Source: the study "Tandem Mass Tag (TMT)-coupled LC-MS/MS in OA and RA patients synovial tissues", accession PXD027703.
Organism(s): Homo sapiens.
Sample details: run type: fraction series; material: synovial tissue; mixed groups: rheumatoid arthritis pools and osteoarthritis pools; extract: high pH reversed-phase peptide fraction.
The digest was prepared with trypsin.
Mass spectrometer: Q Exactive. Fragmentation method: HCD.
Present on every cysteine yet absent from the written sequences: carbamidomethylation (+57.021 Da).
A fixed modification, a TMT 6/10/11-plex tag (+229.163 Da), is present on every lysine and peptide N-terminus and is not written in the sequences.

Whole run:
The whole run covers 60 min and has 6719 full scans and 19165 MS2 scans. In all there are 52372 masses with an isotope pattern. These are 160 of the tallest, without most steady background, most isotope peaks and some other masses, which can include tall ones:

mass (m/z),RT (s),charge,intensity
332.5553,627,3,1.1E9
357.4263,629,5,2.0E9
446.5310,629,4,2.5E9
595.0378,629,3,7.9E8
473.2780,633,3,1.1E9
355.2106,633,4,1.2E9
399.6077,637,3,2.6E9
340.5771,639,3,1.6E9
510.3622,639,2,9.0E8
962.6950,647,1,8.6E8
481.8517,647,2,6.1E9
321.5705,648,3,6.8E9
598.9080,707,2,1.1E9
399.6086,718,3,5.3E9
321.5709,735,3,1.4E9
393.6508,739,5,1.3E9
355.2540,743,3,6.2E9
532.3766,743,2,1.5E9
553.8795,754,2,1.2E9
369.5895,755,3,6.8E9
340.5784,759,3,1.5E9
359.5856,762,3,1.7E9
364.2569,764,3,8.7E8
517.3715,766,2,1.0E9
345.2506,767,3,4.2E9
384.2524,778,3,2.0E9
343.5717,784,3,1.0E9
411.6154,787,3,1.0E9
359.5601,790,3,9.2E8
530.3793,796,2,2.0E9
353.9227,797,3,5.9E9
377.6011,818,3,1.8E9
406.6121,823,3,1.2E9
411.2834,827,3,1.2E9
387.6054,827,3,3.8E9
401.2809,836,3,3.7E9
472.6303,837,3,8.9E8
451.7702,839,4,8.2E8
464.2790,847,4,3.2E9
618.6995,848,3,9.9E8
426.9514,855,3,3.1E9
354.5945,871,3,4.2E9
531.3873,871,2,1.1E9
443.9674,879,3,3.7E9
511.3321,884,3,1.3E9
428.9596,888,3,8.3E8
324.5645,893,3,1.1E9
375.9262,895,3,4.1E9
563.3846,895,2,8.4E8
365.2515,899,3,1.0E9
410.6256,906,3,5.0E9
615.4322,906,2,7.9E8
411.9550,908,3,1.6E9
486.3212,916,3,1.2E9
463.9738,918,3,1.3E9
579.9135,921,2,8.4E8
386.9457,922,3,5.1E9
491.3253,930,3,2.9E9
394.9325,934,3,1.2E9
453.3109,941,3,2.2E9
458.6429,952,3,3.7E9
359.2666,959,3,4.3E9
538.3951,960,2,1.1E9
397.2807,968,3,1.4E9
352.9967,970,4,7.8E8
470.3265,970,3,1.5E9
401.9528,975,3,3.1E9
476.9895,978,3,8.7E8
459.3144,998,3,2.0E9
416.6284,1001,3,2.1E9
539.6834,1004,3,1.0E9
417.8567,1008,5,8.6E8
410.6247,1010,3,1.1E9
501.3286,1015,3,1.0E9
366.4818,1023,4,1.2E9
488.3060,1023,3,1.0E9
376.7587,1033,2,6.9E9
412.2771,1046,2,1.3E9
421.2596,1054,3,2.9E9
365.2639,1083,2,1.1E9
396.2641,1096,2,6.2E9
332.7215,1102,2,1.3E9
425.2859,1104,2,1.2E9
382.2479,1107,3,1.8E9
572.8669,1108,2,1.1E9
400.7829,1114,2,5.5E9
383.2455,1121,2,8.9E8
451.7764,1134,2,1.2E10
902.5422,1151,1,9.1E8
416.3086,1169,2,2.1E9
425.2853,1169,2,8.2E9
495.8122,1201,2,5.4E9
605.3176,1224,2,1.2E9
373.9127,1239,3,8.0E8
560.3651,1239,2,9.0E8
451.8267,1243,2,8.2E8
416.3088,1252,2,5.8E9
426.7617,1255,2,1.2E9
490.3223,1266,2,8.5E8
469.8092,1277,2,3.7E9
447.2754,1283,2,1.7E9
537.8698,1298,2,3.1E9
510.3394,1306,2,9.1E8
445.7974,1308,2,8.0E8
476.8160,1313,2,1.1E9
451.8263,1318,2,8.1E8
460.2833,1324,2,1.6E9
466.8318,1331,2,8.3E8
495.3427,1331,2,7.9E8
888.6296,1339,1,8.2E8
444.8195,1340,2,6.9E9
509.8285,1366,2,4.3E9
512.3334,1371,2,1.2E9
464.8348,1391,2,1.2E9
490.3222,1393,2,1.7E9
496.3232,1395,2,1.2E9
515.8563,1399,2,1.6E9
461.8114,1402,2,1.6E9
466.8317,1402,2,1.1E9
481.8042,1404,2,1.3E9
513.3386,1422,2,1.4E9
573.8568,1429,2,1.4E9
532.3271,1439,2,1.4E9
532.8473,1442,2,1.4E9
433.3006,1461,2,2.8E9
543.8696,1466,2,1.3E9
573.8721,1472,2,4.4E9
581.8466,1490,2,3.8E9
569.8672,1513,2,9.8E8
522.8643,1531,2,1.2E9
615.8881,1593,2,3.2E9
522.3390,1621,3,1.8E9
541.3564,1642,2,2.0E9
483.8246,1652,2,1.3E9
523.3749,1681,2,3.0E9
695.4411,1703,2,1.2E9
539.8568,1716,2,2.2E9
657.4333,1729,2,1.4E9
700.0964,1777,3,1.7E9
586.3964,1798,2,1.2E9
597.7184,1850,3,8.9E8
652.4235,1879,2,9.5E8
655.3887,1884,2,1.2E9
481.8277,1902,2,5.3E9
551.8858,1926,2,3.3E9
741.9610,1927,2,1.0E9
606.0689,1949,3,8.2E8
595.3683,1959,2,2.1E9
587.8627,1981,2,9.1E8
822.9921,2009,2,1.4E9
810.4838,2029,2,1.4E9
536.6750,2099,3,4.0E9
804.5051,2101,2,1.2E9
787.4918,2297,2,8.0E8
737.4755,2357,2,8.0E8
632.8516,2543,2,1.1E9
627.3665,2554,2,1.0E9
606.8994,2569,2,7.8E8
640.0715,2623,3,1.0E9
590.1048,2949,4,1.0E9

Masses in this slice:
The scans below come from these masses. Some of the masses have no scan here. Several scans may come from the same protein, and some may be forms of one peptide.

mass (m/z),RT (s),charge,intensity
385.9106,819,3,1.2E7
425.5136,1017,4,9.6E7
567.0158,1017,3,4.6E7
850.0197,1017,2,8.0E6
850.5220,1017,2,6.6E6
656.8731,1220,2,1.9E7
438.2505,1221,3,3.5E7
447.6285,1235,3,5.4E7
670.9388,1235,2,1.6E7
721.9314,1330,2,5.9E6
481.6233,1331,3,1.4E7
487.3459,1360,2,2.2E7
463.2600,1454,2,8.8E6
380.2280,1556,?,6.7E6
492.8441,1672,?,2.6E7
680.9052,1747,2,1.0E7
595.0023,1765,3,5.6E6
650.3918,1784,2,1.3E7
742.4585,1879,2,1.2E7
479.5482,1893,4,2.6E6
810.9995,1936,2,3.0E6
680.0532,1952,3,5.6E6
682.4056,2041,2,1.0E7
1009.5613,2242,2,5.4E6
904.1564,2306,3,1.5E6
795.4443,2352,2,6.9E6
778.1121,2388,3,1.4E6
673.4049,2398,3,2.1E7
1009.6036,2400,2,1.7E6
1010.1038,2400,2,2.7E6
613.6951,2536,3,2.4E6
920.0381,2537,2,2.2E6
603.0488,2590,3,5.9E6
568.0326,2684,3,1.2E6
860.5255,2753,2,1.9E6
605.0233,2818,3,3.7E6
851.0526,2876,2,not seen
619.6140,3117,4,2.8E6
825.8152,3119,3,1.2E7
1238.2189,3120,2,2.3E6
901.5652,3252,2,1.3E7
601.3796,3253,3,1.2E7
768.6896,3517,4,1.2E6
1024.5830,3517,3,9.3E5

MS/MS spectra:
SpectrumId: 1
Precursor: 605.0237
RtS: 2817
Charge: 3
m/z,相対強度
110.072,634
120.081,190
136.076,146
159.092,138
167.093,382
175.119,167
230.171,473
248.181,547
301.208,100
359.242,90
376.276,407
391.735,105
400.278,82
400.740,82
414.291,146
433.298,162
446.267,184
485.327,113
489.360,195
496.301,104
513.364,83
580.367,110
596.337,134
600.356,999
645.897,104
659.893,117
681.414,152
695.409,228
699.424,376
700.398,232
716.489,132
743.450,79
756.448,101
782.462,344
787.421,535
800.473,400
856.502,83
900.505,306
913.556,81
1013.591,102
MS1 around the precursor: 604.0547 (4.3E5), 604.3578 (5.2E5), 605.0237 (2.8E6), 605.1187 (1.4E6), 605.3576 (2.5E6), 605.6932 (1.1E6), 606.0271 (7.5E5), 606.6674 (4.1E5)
Proposed peptide: AIADVTLLSGFHALR
Probability: 99%
Source protein: Complement C4-A (C4A, P0C0L4) (or a close relative)
Annotation:
110.072,imm(H)
120.081,imm(F)
175.119,y1
230.171,intact tag
301.208,b1
359.242,y3
414.291,b2
485.327,b3
496.301,y4
600.356,b4
681.414,b5-H2O
699.424,b5
782.462,b6-H2O
787.421,y7
800.473,b6
900.505,y8
913.556,b7
1013.591,y9

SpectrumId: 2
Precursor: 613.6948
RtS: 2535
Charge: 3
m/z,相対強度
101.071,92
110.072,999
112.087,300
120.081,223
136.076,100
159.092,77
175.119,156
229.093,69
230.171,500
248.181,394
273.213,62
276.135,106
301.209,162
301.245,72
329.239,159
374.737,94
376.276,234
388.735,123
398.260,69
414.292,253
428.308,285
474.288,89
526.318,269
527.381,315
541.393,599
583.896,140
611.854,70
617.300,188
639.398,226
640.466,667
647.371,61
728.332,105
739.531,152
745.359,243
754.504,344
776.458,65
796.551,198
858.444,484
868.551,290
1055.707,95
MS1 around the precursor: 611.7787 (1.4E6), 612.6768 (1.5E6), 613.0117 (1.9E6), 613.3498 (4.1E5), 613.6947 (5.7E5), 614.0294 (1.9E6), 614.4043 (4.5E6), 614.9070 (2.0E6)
Proposed peptide: VVLVNNILQNAQER
Probability: 99%
Source protein: SNARE-associated protein Snapin (SNAPIN, O95295)
Annotation:
101.071,imm(Q)
112.087,imm(R-NH3)
175.119,y1
230.171,intact tag
301.245,a1
329.239,b1
428.308,b2
541.393,b3
617.300,y5
640.466,b4
728.332,y6-NH3
745.359,y6
754.504,b5
858.444,y7
868.551,b6

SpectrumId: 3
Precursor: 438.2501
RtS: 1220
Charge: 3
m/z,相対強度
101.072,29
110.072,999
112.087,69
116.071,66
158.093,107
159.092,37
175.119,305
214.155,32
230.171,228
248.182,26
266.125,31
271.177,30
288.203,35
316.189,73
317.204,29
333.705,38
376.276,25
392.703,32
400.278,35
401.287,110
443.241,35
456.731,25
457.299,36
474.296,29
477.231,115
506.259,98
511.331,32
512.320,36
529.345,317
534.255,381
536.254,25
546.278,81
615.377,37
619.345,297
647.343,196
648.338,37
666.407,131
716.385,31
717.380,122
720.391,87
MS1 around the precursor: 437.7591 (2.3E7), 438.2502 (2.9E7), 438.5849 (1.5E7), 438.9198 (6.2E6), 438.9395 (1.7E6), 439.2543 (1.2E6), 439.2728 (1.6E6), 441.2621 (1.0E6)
Proposed peptide: SCGLHQLLR
Probability: 99%
Source protein: Complement C4-A (C4A, P0C0L4) (or a close relative)
Annotation:
101.072,imm(Q)
110.072,imm(H)
112.087,imm(R-NH3)
158.093,y1-NH3
175.119,y1
230.171,intact tag
266.125,HQ internal
271.177,y2-NH3
288.203,y2
317.204,b1
333.705,y5++
392.703,b5++
401.287,y3
456.731,b6++
477.231,b2
506.259,a3
512.320,y4-NH3
529.345,y4
534.255,b3
619.345,a4
647.343,b4
666.407,y5

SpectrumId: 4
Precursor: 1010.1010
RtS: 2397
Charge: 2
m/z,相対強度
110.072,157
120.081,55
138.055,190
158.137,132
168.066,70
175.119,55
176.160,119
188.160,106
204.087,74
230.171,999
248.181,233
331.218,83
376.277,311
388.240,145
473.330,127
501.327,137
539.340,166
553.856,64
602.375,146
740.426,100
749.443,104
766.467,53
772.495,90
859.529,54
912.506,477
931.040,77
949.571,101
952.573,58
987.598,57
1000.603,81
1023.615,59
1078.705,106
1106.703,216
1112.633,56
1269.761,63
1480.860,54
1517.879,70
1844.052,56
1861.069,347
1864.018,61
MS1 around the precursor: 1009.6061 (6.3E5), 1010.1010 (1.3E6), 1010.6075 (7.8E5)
Proposed peptide: TGITFKPFEYK at M+1
Probability: 90%
Source protein: Myosin-binding protein C, fast-type (MYBPC2, Q14324)
Annotation:
120.081,imm(F)
230.171,intact tag
331.218,b1
376.277,y1
388.240,b2
473.330,a3
501.327,b3
539.340,y2
553.856,b6++
602.375,b4
749.443,b5
912.506,y5
1000.603,parent-H2O++
1078.705,a6
1106.703,b6
1269.761,y6
1517.879,y8

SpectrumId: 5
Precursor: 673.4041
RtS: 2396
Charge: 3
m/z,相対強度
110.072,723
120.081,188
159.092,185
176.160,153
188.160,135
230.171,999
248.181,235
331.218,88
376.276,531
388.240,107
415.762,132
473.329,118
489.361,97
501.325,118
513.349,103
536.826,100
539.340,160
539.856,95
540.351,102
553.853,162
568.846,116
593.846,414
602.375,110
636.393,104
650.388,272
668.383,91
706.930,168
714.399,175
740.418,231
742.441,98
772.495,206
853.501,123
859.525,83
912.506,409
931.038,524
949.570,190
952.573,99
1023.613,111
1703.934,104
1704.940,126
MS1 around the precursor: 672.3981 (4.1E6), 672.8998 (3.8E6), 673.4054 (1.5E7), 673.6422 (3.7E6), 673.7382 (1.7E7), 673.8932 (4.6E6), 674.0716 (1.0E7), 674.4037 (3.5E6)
Proposed peptide: TGITFKPFEYK
Probability: 99%
Source protein: Myosin-binding protein C, fast-type (MYBPC2, Q14324)
Annotation:
120.081,imm(F)
230.171,intact tag
331.218,b1
376.276,y1
388.240,b2
473.329,a3
501.325,b3
539.340,y2
553.853,b6++
602.375,b4
668.383,y3
912.506,y5

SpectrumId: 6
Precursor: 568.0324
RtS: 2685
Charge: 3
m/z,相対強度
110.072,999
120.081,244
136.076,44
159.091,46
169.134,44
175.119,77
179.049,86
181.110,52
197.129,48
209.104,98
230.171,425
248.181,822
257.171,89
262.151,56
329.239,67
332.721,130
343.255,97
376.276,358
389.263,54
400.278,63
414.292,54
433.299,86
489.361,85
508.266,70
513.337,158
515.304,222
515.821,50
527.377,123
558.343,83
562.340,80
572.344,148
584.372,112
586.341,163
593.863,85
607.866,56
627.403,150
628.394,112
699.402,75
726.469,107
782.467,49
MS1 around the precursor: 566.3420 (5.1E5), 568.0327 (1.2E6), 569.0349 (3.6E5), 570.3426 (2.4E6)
Proposed peptide: ALLHLLLHEGK
Probability: 98%
Source protein: Complement C4-A (C4A, P0C0L4) (or a close relative)
Annotation:
110.072,imm(H)
230.171,intact tag
332.721,b4++
376.276,y1
389.263,b5++
414.292,b2
433.299,y2
527.377,b3
562.340,y3
699.402,y4

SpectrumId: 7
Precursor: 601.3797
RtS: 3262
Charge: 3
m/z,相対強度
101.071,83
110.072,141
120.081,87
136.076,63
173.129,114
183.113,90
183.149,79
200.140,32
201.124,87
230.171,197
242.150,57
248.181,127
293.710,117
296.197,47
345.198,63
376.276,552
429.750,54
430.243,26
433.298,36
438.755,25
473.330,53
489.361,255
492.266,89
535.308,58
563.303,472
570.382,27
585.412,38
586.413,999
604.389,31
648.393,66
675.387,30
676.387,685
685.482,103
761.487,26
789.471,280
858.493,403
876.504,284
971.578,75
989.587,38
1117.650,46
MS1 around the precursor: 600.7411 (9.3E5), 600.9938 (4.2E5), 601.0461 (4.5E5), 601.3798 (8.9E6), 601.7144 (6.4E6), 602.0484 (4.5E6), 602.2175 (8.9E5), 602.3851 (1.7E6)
Proposed peptide: DFALLSLQVPLK
Probability: 99%
Source protein: Complement C4-A (C4A, P0C0L4) (or a close relative)
Annotation:
101.071,imm(Q)
120.081,imm(F)
173.129,LS-CO internal
183.113,LS-H2O internal
201.124,LS internal
230.171,intact tag
242.150,LQ internal
293.710,y3++
345.198,b1
376.276,y1
489.361,y2
492.266,b2
535.308,a3
563.303,b3
586.413,y3
648.393,a4
676.387,b4
685.482,y4
789.471,b5
858.493,b6-H2O
876.504,b6
971.578,b7-H2O
989.587,b7
1117.650,b8

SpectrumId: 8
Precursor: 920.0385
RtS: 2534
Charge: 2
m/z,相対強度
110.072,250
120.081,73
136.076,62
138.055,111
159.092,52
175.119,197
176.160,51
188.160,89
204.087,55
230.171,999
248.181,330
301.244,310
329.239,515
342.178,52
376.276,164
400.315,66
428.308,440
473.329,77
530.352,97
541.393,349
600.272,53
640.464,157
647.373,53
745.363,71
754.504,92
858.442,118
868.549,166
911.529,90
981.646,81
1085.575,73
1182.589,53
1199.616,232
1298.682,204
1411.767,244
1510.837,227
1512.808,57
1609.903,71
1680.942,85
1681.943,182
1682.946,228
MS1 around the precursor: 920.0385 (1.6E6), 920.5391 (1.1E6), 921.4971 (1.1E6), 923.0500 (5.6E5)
The same neutral mass as scan 2, in a different charge state and at about the same time. Shared peaks include scan 2's b2, b3, b4, b5, b6, y1, y6 and y7.
Proposed peptide: VVLVNNILQNAQER
Probability: 99%
Source protein: SNARE-associated protein Snapin (SNAPIN, O95295)
Annotation:
175.119,y1
230.171,intact tag
301.244,a1
329.239,b1
342.178,NNI internal
400.315,a2
428.308,b2
541.393,b3
600.272,y5-NH3
640.464,b4
745.363,y6
754.504,b5
858.442,y7
868.549,b6
911.529,parent-NH3++
1085.575,y9
1182.589,y10-NH3
1199.616,y10
1298.682,y11
1411.767,y12
1510.837,y13

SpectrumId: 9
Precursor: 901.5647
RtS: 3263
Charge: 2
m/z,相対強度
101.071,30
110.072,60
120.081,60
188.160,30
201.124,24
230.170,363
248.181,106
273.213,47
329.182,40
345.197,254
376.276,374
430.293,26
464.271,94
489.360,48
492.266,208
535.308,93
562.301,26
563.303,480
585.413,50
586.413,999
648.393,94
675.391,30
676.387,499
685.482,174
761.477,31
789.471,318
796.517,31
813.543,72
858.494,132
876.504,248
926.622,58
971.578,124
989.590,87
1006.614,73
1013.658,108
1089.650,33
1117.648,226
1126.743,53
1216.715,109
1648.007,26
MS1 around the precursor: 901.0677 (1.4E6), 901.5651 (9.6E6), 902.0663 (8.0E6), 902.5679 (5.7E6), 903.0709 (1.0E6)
Same neutral mass as scan 7, in a different charge state and at about the same time. Recurring here: scan 7's b5, b6, b7, b8, y1, y2, y3 and y4.
Proposed peptide: DFALLSLQVPLK
Probability: 99%
Source protein: Complement C4-A (C4A, P0C0L4) (or a close relative)
Annotation:
101.071,imm(Q)
120.081,imm(F)
201.124,LS internal
230.170,intact tag
329.182,SLQ internal
345.197,b1
376.276,y1
464.271,a2
489.360,y2
492.266,b2
535.308,a3
563.303,b3
586.413,y3
648.393,a4
676.387,b4
685.482,y4
761.477,a5
789.471,b5
796.517,y5-NH3
813.543,y5
858.494,b6-H2O
876.504,b6
926.622,y6
971.578,b7-H2O
989.590,b7
1013.658,y7
1089.650,a8
1117.648,b8
1126.743,y8
1216.715,b9

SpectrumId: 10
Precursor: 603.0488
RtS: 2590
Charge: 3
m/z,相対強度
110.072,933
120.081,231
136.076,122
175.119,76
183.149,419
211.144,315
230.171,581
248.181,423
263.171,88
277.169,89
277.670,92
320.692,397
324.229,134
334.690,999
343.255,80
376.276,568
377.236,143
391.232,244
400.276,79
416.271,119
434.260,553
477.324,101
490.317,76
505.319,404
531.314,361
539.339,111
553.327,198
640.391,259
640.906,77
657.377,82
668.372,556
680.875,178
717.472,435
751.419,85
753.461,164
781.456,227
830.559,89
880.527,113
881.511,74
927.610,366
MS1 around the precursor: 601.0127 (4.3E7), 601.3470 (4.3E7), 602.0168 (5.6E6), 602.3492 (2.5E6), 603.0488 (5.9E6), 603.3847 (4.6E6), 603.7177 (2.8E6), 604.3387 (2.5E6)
Proposed peptide: FGPHLVPILVEK
Probability: 99%
Source protein: Rho GTPase-activating protein 25 (ARHGAP25, P42331)
Annotation:
110.072,imm(H)
120.081,imm(F)
183.149,PI-CO internal
211.144,PI internal
230.171,intact tag
324.229,PIL internal
334.690,b4++
376.276,y1
377.236,b1
391.232,b5++
434.260,b2
505.319,y2
531.314,b3
668.372,b4
717.472,y4
753.461,a5
781.456,b5
830.559,y5
880.527,b6
927.610,y6

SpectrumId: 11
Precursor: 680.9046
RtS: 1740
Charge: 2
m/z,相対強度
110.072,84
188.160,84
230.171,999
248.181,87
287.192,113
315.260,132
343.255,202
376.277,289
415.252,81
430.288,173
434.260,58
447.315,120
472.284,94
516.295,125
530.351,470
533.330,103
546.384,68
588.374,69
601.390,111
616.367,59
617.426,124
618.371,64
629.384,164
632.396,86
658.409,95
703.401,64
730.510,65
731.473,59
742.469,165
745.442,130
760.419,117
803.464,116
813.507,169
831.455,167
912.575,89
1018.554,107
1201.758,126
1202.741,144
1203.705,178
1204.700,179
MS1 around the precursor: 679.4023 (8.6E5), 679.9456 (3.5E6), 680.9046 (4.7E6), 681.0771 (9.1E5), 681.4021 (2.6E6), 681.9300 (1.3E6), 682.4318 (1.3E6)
Proposed peptide: LSWSGAPGK
Probability: 99%
Source protein: Collagen alpha-1(XII) chain (COL12A1, Q99715)
Annotation:
230.171,intact tag
315.260,a1
343.255,b1
376.277,y1
430.288,b2
530.351,y3
588.374,a3
601.390,y4
616.367,b3
658.409,y5
703.401,b4
745.442,y6
760.419,b5
803.464,a6
831.455,b6
1018.554,y8
Likely also present: GQTLLAVAK, charge 2, m/z 679.94; its peaks: b2 415.252, y2 447.315, b3 516.295, y3 546.384, b4 629.384, b5 742.469, b6 813.507, b7 912.575

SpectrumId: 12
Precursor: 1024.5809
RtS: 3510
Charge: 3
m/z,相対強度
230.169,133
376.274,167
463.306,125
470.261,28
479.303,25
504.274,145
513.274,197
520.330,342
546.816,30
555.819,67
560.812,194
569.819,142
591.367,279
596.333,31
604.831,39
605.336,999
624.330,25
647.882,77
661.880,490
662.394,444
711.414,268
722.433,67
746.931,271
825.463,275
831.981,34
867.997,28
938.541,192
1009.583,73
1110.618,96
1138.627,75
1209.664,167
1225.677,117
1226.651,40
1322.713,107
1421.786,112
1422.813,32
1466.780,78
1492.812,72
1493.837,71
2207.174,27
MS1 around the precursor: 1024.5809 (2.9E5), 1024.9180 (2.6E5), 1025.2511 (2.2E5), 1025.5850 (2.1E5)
Proposed peptide: LHLETDSLALVALGALDTALYAAGSK
Probability: 90%
Source protein: Complement C4-A (C4A, P0C0L4) (or a close relative)
Annotation:
230.169,intact tag
376.274,y1
463.306,y2
504.274,b7-H2O++
513.274,b7++
520.330,y3
546.816,y9-H2O++
555.819,y9++
560.812,b8-H2O++
569.819,b8++
591.367,y4
596.333,b9-H2O++
605.336,b9++
661.880,b10++
662.394,y5
711.414,b11++
722.433,b4
746.931,b12++
825.463,y6
831.981,b14++
938.541,y7
1009.583,y8
1110.618,y9
1138.627,b8
1209.664,b9
1225.677,y10
1466.780,y13

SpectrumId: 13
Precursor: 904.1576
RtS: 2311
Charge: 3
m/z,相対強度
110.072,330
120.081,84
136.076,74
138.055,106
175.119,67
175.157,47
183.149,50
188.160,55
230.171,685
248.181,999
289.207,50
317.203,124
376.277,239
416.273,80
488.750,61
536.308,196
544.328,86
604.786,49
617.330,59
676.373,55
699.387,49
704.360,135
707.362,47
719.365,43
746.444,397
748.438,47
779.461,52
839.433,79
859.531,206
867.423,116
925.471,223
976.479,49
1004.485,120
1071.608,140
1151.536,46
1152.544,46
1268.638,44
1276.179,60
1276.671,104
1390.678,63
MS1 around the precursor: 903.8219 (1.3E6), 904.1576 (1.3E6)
Proposed peptide: none found

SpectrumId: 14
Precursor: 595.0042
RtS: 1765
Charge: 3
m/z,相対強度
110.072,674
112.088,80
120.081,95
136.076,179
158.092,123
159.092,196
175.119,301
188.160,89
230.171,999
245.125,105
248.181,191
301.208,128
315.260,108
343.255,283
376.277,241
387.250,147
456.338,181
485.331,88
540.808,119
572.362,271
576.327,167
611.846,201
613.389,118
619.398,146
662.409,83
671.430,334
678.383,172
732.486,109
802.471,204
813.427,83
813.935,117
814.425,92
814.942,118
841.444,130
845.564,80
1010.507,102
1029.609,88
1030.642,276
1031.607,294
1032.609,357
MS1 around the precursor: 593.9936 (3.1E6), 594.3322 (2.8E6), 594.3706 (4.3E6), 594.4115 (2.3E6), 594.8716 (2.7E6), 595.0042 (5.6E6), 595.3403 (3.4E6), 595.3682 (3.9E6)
Proposed peptide: KADGSYAAWLSR
Probability: 90%
Source protein: Complement C4-A (C4A, P0C0L4) (or a close relative)
Annotation:
112.088,imm(R-NH3)
136.076,imm(Y)
158.092,y1-NH3
159.092,imm(W)
175.119,y1
230.171,intact tag
245.125,y2-NH3
387.250,b3++
540.808,b6++
576.327,b7++
611.846,b8++
1010.507,y9

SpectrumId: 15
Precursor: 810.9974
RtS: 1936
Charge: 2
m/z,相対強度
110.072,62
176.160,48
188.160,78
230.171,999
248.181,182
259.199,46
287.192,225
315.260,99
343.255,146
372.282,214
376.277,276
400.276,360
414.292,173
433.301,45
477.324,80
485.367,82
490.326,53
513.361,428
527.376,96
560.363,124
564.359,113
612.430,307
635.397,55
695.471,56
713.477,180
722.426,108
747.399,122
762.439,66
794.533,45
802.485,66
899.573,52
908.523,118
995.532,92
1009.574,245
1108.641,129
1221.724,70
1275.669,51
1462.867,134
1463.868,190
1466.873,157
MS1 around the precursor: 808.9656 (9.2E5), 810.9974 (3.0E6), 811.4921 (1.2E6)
Proposed peptide: LAIVGGGYTPSK
Probability: 90%
Source protein: Dehydrogenase/reductase SDR family member 9 (DHRS9, Q9BPW9)
Annotation:
230.171,intact tag
315.260,a1
343.255,b1
376.277,y1
414.292,b2
527.376,b3
560.363,y3
802.485,parent-NH3++
995.532,y8

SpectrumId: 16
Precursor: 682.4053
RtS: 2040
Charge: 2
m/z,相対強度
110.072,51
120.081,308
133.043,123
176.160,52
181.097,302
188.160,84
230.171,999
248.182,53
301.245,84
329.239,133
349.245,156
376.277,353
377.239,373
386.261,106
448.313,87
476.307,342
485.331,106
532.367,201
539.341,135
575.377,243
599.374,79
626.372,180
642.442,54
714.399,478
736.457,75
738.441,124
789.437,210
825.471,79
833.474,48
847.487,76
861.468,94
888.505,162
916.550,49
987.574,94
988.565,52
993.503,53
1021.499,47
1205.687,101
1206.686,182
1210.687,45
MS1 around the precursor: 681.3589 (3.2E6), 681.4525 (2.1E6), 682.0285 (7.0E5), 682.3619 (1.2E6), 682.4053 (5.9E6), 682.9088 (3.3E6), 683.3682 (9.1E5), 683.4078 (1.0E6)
Proposed peptide: FVVYSYK
Probability: 99%
Source protein: Glia maturation factor gamma (GMFG, O60234)
Annotation:
120.081,imm(F)
230.171,intact tag
349.245,a1
376.277,y1
377.239,b1
448.313,a2
476.307,b2
539.341,y2
575.377,b3
626.372,y3
738.441,b4
789.437,y4
825.471,b5
888.505,y5
987.574,y6

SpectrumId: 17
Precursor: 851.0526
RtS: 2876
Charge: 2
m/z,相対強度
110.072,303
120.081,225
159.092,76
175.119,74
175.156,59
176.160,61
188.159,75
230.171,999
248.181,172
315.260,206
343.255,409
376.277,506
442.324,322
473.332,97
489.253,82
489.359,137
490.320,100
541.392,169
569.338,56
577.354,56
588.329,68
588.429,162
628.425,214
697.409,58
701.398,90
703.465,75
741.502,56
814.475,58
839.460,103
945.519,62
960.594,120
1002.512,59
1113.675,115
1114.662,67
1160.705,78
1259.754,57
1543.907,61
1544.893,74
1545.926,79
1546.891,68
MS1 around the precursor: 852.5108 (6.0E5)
Proposed peptide: LVVSLGTVDVLK
Probability: 99%
Source protein: Cytochrome P450 20A1 (CYP20A1, Q6UW02)
Annotation:
230.171,intact tag
315.260,a1
343.255,b1
376.277,y1
442.324,b2
489.359,y2
541.392,b3
588.429,y3
628.425,b4
741.502,b5
960.594,y7
1113.675,b9
1160.705,y9

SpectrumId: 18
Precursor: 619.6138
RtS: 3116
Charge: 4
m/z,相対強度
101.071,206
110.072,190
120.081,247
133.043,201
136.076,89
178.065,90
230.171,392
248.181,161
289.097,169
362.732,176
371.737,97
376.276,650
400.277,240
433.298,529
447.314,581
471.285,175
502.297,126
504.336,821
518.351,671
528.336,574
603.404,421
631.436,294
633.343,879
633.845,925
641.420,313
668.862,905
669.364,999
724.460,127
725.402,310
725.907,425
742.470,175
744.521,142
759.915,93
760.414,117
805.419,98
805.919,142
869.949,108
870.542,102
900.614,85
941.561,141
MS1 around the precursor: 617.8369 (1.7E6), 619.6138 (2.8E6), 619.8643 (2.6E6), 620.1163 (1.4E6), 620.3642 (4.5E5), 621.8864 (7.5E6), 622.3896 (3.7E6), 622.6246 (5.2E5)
Proposed peptide: AVQLTQAMDTSTVGVLLAAK
Probability: 99%
Source protein: Protein transport protein Sec31A (SEC31A, O94979)
Annotation:
101.071,imm(Q)
230.171,intact tag
376.276,y1
400.277,b2
447.314,y2
518.351,y3
528.336,b3
631.436,y4
641.420,b4
724.460,b5-H2O
742.470,b5
744.521,y5
900.614,y7
941.561,b7

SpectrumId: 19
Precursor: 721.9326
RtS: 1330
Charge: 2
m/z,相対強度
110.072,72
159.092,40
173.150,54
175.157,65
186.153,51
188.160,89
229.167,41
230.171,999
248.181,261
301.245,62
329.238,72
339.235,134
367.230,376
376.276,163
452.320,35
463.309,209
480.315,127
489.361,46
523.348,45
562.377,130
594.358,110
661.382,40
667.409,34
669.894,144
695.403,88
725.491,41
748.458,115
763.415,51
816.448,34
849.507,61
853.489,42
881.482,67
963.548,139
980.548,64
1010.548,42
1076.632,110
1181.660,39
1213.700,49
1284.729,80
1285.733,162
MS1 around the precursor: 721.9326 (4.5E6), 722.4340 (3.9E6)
Proposed peptide: HINTWVSK
Probability: 99%
Source protein: Serpin B9 (SERPINB9, P50453)
Annotation:
110.072,imm(H)
159.092,imm(W)
230.171,intact tag
339.235,a1
367.230,b1
376.276,y1
452.320,a2
463.309,y2
480.315,b2
562.377,y3
594.358,b3
667.409,a4
695.403,b4
748.458,y4
849.507,y5
853.489,a5
881.482,b5
963.548,y6
980.548,b6
1076.632,y7

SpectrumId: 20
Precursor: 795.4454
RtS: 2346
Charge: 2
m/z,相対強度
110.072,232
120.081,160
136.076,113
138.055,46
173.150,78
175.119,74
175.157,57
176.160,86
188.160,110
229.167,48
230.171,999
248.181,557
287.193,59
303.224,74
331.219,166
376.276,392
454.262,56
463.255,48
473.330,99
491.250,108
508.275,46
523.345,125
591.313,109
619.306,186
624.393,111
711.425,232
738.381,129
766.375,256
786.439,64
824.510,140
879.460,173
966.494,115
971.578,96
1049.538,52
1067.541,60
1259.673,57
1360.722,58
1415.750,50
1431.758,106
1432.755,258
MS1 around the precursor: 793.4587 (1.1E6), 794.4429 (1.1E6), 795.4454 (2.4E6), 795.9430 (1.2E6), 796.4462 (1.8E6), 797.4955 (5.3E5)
Proposed peptide: TCQFLSTFK
Probability: 99%
Source protein: Serpin B9 (SERPINB9, P50453)
Annotation:
120.081,imm(F)
230.171,intact tag
303.224,a1
331.219,b1
376.276,y1
463.255,a2
491.250,b2
523.345,y2
591.313,a3
619.306,b3
624.393,y3
711.425,y4
738.381,a4
766.375,b4
786.439,parent-H2O++
824.510,y5
879.460,b5
966.494,b6
971.578,y6
1049.538,b7-H2O
1067.541,b7
1259.673,y8

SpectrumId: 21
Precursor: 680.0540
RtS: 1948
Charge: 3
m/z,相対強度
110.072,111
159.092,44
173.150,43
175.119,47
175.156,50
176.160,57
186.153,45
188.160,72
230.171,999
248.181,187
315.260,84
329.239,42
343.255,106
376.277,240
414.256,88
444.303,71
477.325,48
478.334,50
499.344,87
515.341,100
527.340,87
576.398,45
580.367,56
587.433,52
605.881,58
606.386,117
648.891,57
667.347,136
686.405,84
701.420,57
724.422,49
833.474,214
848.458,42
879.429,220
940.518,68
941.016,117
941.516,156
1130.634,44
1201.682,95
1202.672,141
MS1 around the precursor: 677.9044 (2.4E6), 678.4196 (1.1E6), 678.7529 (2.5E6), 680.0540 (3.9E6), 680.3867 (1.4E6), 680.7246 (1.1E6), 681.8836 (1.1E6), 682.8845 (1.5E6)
Proposed peptide: LTAWTKPDCMK
Probability: 99%
Source protein: Serpin B9 (SERPINB9, P50453)
Annotation:
159.092,imm(W)
230.171,intact tag
315.260,a1
343.255,b1
376.277,y1
444.303,b2
515.341,b3
580.367,b6++
667.347,y3
686.405,b8++
701.420,b4
848.458,y10++
879.429,y5

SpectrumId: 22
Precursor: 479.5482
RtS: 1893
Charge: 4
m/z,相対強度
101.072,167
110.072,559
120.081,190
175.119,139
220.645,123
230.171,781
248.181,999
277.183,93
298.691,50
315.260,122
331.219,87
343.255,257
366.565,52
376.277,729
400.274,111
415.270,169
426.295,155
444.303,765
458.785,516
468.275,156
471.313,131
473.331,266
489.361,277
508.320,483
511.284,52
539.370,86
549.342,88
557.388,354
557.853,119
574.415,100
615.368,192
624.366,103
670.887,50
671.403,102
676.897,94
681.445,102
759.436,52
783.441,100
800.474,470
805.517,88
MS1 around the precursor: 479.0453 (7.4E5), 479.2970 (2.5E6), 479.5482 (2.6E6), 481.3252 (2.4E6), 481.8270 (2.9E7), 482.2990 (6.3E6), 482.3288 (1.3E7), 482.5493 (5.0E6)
Proposed peptide: no reliable match

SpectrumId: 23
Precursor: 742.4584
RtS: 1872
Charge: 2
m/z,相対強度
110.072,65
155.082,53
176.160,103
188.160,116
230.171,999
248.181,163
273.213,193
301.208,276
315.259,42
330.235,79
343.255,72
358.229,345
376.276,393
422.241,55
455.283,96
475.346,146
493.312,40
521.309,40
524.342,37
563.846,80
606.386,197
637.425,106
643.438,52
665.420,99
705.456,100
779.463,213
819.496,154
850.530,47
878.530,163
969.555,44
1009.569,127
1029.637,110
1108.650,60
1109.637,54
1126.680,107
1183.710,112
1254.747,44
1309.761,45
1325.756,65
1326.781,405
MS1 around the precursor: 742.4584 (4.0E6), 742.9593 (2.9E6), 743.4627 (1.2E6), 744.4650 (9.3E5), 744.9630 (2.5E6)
Proposed peptide: AGPPINVMVK
Probability: 99%
Source protein: Myosin-binding protein C, fast-type (MYBPC2, Q14324)
Annotation:
155.082,GP internal
230.171,intact tag
273.213,a1
301.208,b1
330.235,a2
358.229,b2
376.276,y1
422.241,PPIN internal
455.283,b3
475.346,y2
521.309,PPINV internal
563.846,y8++
606.386,y3
637.425,a5
665.420,b5
705.456,y4
779.463,b6
819.496,y5
878.530,b7
1009.569,b8
1029.637,y7
1108.650,b9
1126.680,y8
1183.710,y9

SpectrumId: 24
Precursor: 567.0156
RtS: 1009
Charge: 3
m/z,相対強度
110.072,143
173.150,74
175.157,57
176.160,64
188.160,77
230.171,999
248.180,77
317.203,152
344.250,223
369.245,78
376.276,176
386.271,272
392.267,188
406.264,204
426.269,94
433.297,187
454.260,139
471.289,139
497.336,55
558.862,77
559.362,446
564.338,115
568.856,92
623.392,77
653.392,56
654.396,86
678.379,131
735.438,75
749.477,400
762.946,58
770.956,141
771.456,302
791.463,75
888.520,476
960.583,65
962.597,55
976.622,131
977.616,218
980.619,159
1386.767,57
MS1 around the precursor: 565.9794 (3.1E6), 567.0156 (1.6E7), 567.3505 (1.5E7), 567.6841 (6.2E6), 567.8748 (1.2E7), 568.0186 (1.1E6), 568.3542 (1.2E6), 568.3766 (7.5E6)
Proposed peptide: SHKPLNMGK
Probability: 99%
Source protein: Complement C4-A (C4A, P0C0L4) (or a close relative)
Annotation:
110.072,imm(H)
230.171,intact tag
317.203,b1
376.276,y1
406.264,b3++
426.269,a2
433.297,y2
454.260,b2
564.338,y3
623.392,y7++
678.379,y4
791.463,y5
888.520,y6

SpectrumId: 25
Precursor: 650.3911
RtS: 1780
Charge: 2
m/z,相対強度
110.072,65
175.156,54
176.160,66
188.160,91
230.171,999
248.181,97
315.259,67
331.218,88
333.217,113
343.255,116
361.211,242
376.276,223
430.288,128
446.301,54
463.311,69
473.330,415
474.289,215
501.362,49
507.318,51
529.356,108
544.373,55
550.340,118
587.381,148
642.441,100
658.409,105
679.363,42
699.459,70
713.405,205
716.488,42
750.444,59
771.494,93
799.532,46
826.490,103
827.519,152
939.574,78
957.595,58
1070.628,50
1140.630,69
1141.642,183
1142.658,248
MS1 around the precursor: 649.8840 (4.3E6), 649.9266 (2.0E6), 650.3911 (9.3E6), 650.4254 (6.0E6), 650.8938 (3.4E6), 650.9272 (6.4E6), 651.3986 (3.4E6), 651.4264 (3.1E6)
Proposed peptide: MLIYSSK
Probability: 95%
Source protein: Golgi reassembly-stacking protein 2 (GORASP2, Q9H8Y8) (or a close relative)
Annotation:
230.171,intact tag
333.217,a1
361.211,b1
376.276,y1
446.301,a2
463.311,y2
550.340,y3
587.381,b3
713.405,y4
750.444,b4
826.490,y5
939.574,y6

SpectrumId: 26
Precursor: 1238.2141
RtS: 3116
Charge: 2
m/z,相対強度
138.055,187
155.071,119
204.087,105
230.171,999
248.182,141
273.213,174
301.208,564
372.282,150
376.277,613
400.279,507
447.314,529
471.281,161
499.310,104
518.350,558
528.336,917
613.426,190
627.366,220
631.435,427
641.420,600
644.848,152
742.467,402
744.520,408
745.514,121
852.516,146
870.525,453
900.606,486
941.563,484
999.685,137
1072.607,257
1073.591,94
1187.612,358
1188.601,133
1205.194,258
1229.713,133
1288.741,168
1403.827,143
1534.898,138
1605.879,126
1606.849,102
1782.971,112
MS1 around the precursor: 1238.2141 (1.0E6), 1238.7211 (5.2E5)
The same neutral mass as scan 18, in a different charge state and at about the same time. The peaks in common include that scan's b5, b7, y1, y2, y3, y4, y5 and y7.
Proposed peptide: AVQLTQAMDTSTVGVLLAAK
Probability: 99%
Source protein: Protein transport protein Sec31A (SEC31A, O94979)
Annotation:
230.171,intact tag
273.213,a1
301.208,b1
372.282,a2
376.277,y1
400.279,b2
447.314,y2
518.350,y3
528.336,b3
613.426,y4-H2O
631.435,y4
641.420,b4
742.467,b5
744.520,y5
852.516,b6-H2O
870.525,b6
900.606,y7
941.563,b7
999.685,y8
1072.607,b8
1229.713,parent-NH3++
1403.827,y12

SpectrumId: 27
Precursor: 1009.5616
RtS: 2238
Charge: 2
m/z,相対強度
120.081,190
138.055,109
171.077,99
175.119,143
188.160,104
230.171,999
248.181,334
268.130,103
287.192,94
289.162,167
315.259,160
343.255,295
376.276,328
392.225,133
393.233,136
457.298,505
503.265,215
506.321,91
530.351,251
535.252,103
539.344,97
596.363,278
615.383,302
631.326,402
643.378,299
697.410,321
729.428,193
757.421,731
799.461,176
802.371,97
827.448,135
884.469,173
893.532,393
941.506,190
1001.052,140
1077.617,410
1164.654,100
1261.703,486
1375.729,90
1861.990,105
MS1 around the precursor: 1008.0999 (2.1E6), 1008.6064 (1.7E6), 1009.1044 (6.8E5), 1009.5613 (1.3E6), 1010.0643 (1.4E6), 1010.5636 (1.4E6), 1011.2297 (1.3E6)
Proposed peptide: LNWNPSPSPVTGYK
Probability: 99%
Source protein: Collagen alpha-1(XII) chain (COL12A1, Q99715)
Annotation:
230.171,intact tag
315.259,a1
343.255,b1
376.276,y1
457.298,b2
539.344,y2
596.363,y3
615.383,a3
643.378,b3
697.410,y4
729.428,a4
757.421,b4
893.532,y6
941.506,b6
1001.052,parent-NH3++
1077.617,y8
1164.654,y9
1261.703,y10

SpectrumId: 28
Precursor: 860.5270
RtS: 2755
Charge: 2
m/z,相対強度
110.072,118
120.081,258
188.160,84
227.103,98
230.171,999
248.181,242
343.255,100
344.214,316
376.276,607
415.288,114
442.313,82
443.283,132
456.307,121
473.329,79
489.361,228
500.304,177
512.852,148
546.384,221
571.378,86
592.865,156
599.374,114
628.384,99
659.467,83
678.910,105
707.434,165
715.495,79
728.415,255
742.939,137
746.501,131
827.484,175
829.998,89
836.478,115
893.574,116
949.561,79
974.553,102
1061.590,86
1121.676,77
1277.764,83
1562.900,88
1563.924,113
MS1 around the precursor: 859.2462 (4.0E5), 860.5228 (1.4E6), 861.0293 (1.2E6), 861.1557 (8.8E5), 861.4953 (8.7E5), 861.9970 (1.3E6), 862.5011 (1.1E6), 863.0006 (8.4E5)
Proposed peptide: NVGVEVFSLGIK
Probability: 99%
Source protein: Collagen alpha-1(XII) chain (COL12A1, Q99715)
Annotation:
120.081,imm(F)
230.171,intact tag
344.214,b1
376.276,y1
415.288,a2
443.283,b2
489.361,y2
500.304,b3
546.384,y3
571.378,a4
599.374,b4
659.467,y4
728.415,b5
746.501,y5
827.484,b6
893.574,y6
974.553,b7
1061.590,b8
1121.676,y8
1277.764,y10

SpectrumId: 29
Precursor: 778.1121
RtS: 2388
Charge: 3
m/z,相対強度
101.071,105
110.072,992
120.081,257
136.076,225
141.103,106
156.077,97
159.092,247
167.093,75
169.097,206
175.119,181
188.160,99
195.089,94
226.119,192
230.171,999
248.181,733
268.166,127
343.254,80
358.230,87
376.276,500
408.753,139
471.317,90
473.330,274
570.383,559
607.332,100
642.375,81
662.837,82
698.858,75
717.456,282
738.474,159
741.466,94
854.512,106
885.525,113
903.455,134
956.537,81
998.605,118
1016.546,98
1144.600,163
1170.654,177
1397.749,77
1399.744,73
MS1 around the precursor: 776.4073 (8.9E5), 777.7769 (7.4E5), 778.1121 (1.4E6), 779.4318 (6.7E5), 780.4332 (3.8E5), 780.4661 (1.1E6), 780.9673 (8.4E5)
Proposed peptide: QLVFHIGHGDLGSPAVLVSR at M+1
Probability: 99%
Source protein: GDH/6PGL endoplasmic bifunctional protein (H6PD, O95479)
Annotation:
101.071,imm(Q)
110.072,imm(H)
120.081,imm(F)
175.119,y1
230.171,intact tag
268.166,PAV internal
358.230,b1
471.317,b2
570.383,b3
717.456,b4
741.466,y7
854.512,b5
885.525,y9
998.605,y10
1170.654,y12

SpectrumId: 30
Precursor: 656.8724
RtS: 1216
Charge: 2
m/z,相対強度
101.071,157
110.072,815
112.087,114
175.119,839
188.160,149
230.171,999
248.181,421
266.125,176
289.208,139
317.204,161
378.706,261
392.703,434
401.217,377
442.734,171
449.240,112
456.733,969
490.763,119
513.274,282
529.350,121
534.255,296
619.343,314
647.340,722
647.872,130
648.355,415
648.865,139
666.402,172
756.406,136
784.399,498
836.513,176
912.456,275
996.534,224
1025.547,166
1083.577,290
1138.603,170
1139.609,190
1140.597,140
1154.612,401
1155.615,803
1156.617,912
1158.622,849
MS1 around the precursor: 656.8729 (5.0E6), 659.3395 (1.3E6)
The same neutral mass as scan 3, at another charge and at about the same time. Shared peaks include that scan's b1, b3, b4, b5++, b6++, y1, y4 and y5.
Proposed peptide: SCGLHQLLR
Probability: 99%
Source protein: Complement C4-A (C4A, P0C0L4) (or a close relative)
Annotation:
101.071,imm(Q)
110.072,imm(H)
112.087,imm(R-NH3)
175.119,y1
230.171,intact tag
266.125,HQ internal
289.208,a1
317.204,b1
392.703,b5++
449.240,a2
456.733,b6++
513.274,b7++
529.350,y4
534.255,b3
619.343,a4
647.340,b4
647.872,parent-H2O++
648.355,parent-NH3++
666.402,y5
756.406,a5
784.399,b5
836.513,y7
912.456,b6
996.534,y8
1025.547,b7

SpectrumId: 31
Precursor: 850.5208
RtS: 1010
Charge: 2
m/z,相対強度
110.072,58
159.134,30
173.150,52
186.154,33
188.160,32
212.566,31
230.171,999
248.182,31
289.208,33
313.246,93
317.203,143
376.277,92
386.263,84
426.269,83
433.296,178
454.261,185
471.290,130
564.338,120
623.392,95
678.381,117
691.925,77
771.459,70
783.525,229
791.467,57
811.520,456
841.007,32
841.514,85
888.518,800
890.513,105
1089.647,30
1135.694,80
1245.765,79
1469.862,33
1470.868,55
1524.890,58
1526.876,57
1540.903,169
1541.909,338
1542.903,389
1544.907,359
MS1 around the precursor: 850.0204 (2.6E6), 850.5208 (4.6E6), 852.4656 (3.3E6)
Proposed peptide: SHKPLNMGK at M+1
Probability: 99%
Source protein: Complement C4-A (C4A, P0C0L4) (or a close relative)
Annotation:
110.072,imm(H)
230.171,intact tag
289.208,a1
317.203,b1
376.277,y1
426.269,a2
433.296,y2
454.261,b2
564.338,y3
623.392,y7++
678.381,y4
691.925,y8++
783.525,a3
791.467,y5
811.520,b3
841.007,parent-H2O++
841.514,parent-NH3++
888.518,y6
1135.694,b6
1245.765,y7

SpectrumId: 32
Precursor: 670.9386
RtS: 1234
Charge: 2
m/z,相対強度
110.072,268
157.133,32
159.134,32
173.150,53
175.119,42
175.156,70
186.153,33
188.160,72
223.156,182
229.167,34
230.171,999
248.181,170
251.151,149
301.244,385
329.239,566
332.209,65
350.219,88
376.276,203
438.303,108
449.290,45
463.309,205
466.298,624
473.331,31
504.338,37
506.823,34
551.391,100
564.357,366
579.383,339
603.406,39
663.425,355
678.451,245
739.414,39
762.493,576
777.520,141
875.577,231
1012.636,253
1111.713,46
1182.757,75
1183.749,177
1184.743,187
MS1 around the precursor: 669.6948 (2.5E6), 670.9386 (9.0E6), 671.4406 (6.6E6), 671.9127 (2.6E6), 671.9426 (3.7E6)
Proposed peptide: VHIVVTSK
Probability: 99%
Source protein: Collagen alpha-1(XII) chain (COL12A1, Q99715)
Annotation:
110.072,imm(H)
223.156,HI-CO internal
230.171,intact tag
251.151,HI internal
301.244,a1
329.239,b1
350.219,HIV internal
376.276,y1
438.303,a2
449.290,HIVV internal
463.309,y2
466.298,b2
506.823,y7++
551.391,a3
564.357,y3
579.383,b3
663.425,y4
678.451,b4
762.493,y5
777.520,b5
875.577,y6
1012.636,y7

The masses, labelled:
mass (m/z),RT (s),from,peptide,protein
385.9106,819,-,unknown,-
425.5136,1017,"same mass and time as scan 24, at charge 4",SHKPLNMGK,C4A (or a close relative)
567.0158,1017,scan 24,SHKPLNMGK,C4A (or a close relative)
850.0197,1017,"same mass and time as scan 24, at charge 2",SHKPLNMGK,C4A (or a close relative)
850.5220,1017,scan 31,SHKPLNMGK at M+1,C4A (or a close relative)
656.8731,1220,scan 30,SCGLHQLLR,C4A (or a close relative)
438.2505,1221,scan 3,SCGLHQLLR,C4A (or a close relative)
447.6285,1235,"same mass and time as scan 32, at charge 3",VHIVVTSK,COL12A1
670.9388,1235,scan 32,VHIVVTSK,COL12A1
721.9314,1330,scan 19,HINTWVSK,SERPINB9
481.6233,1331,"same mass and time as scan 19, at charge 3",HINTWVSK,SERPINB9
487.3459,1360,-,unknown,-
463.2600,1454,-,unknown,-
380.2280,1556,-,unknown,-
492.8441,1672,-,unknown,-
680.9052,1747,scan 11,LSWSGAPGK,COL12A1
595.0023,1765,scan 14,KADGSYAAWLSR,C4A (or a close relative)
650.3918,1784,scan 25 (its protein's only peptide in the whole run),MLIYSSK,GORASP2 (or a close relative) (rests on one peptide)
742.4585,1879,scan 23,AGPPINVMVK,MYBPC2
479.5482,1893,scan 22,unknown,-
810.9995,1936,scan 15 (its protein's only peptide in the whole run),LAIVGGGYTPSK,DHRS9 (rests on one peptide)
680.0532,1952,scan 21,LTAWTKPDCMK,SERPINB9
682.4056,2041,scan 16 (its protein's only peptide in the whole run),FVVYSYK,GMFG (rests on one peptide)
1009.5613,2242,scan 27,LNWNPSPSPVTGYK,COL12A1
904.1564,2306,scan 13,unknown,-
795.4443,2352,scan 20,TCQFLSTFK,SERPINB9
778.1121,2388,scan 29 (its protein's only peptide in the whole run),QLVFHIGHGDLGSPAVLVSR at M+1,H6PD (rests on one peptide)
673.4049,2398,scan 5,TGITFKPFEYK,MYBPC2
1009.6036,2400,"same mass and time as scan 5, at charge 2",TGITFKPFEYK,MYBPC2
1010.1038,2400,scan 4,TGITFKPFEYK at M+1,MYBPC2
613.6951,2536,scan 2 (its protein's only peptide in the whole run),VVLVNNILQNAQER,SNAPIN (rests on one peptide)
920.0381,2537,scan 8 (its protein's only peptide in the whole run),VVLVNNILQNAQER,SNAPIN (rests on one peptide)
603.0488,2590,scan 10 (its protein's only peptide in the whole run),FGPHLVPILVEK,ARHGAP25 (rests on one peptide)
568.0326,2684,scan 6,ALLHLLLHEGK,C4A (or a close relative)
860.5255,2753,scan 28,NVGVEVFSLGIK,COL12A1
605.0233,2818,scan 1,AIADVTLLSGFHALR,C4A (or a close relative)
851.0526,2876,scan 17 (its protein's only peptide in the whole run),LVVSLGTVDVLK,CYP20A1 (rests on one peptide)
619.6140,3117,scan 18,AVQLTQAMDTSTVGVLLAAK,SEC31A
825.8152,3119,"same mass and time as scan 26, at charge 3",AVQLTQAMDTSTVGVLLAAK,SEC31A
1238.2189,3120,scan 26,AVQLTQAMDTSTVGVLLAAK,SEC31A
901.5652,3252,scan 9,DFALLSLQVPLK,C4A (or a close relative)
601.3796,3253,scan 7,DFALLSLQVPLK,C4A (or a close relative)
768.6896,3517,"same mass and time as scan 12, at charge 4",LHLETDSLALVALGALDTALYAAGSK,C4A (or a close relative)
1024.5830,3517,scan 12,LHLETDSLALVALGALDTALYAAGSK,C4A (or a close relative)

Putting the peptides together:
- Scans 1, 3, 6, 7, 9, 12, 14, 24, 30 and 31: 7 peptides of Complement C4-A (C4A, P0C0L4). These scans cover residues 81-92, 96-104, 589-623, 1061-1072, 1268-1278 and 1484-1498 of its 1744 residues. Each could also come from a close relative.
- Scans 4, 5 and 23: 2 peptides of Myosin-binding protein C, fast-type (MYBPC2, Q14324). These scans cover residues 933-942 and 1030-1040 of its 1141 residues.
- Scans 11, 27, 28 and 32: 4 peptides of Collagen alpha-1(XII) chain (COL12A1, Q99715). These scans cover residues 266-277, 352-365, 832-840 and 2651-2658 of its 3063 residues.
- Scans 19, 20 and 21: 3 peptides of Serpin B9 (SERPINB9, P50453). These scans cover residues 97-105, 131-138 and 251-261 of its 376 residues.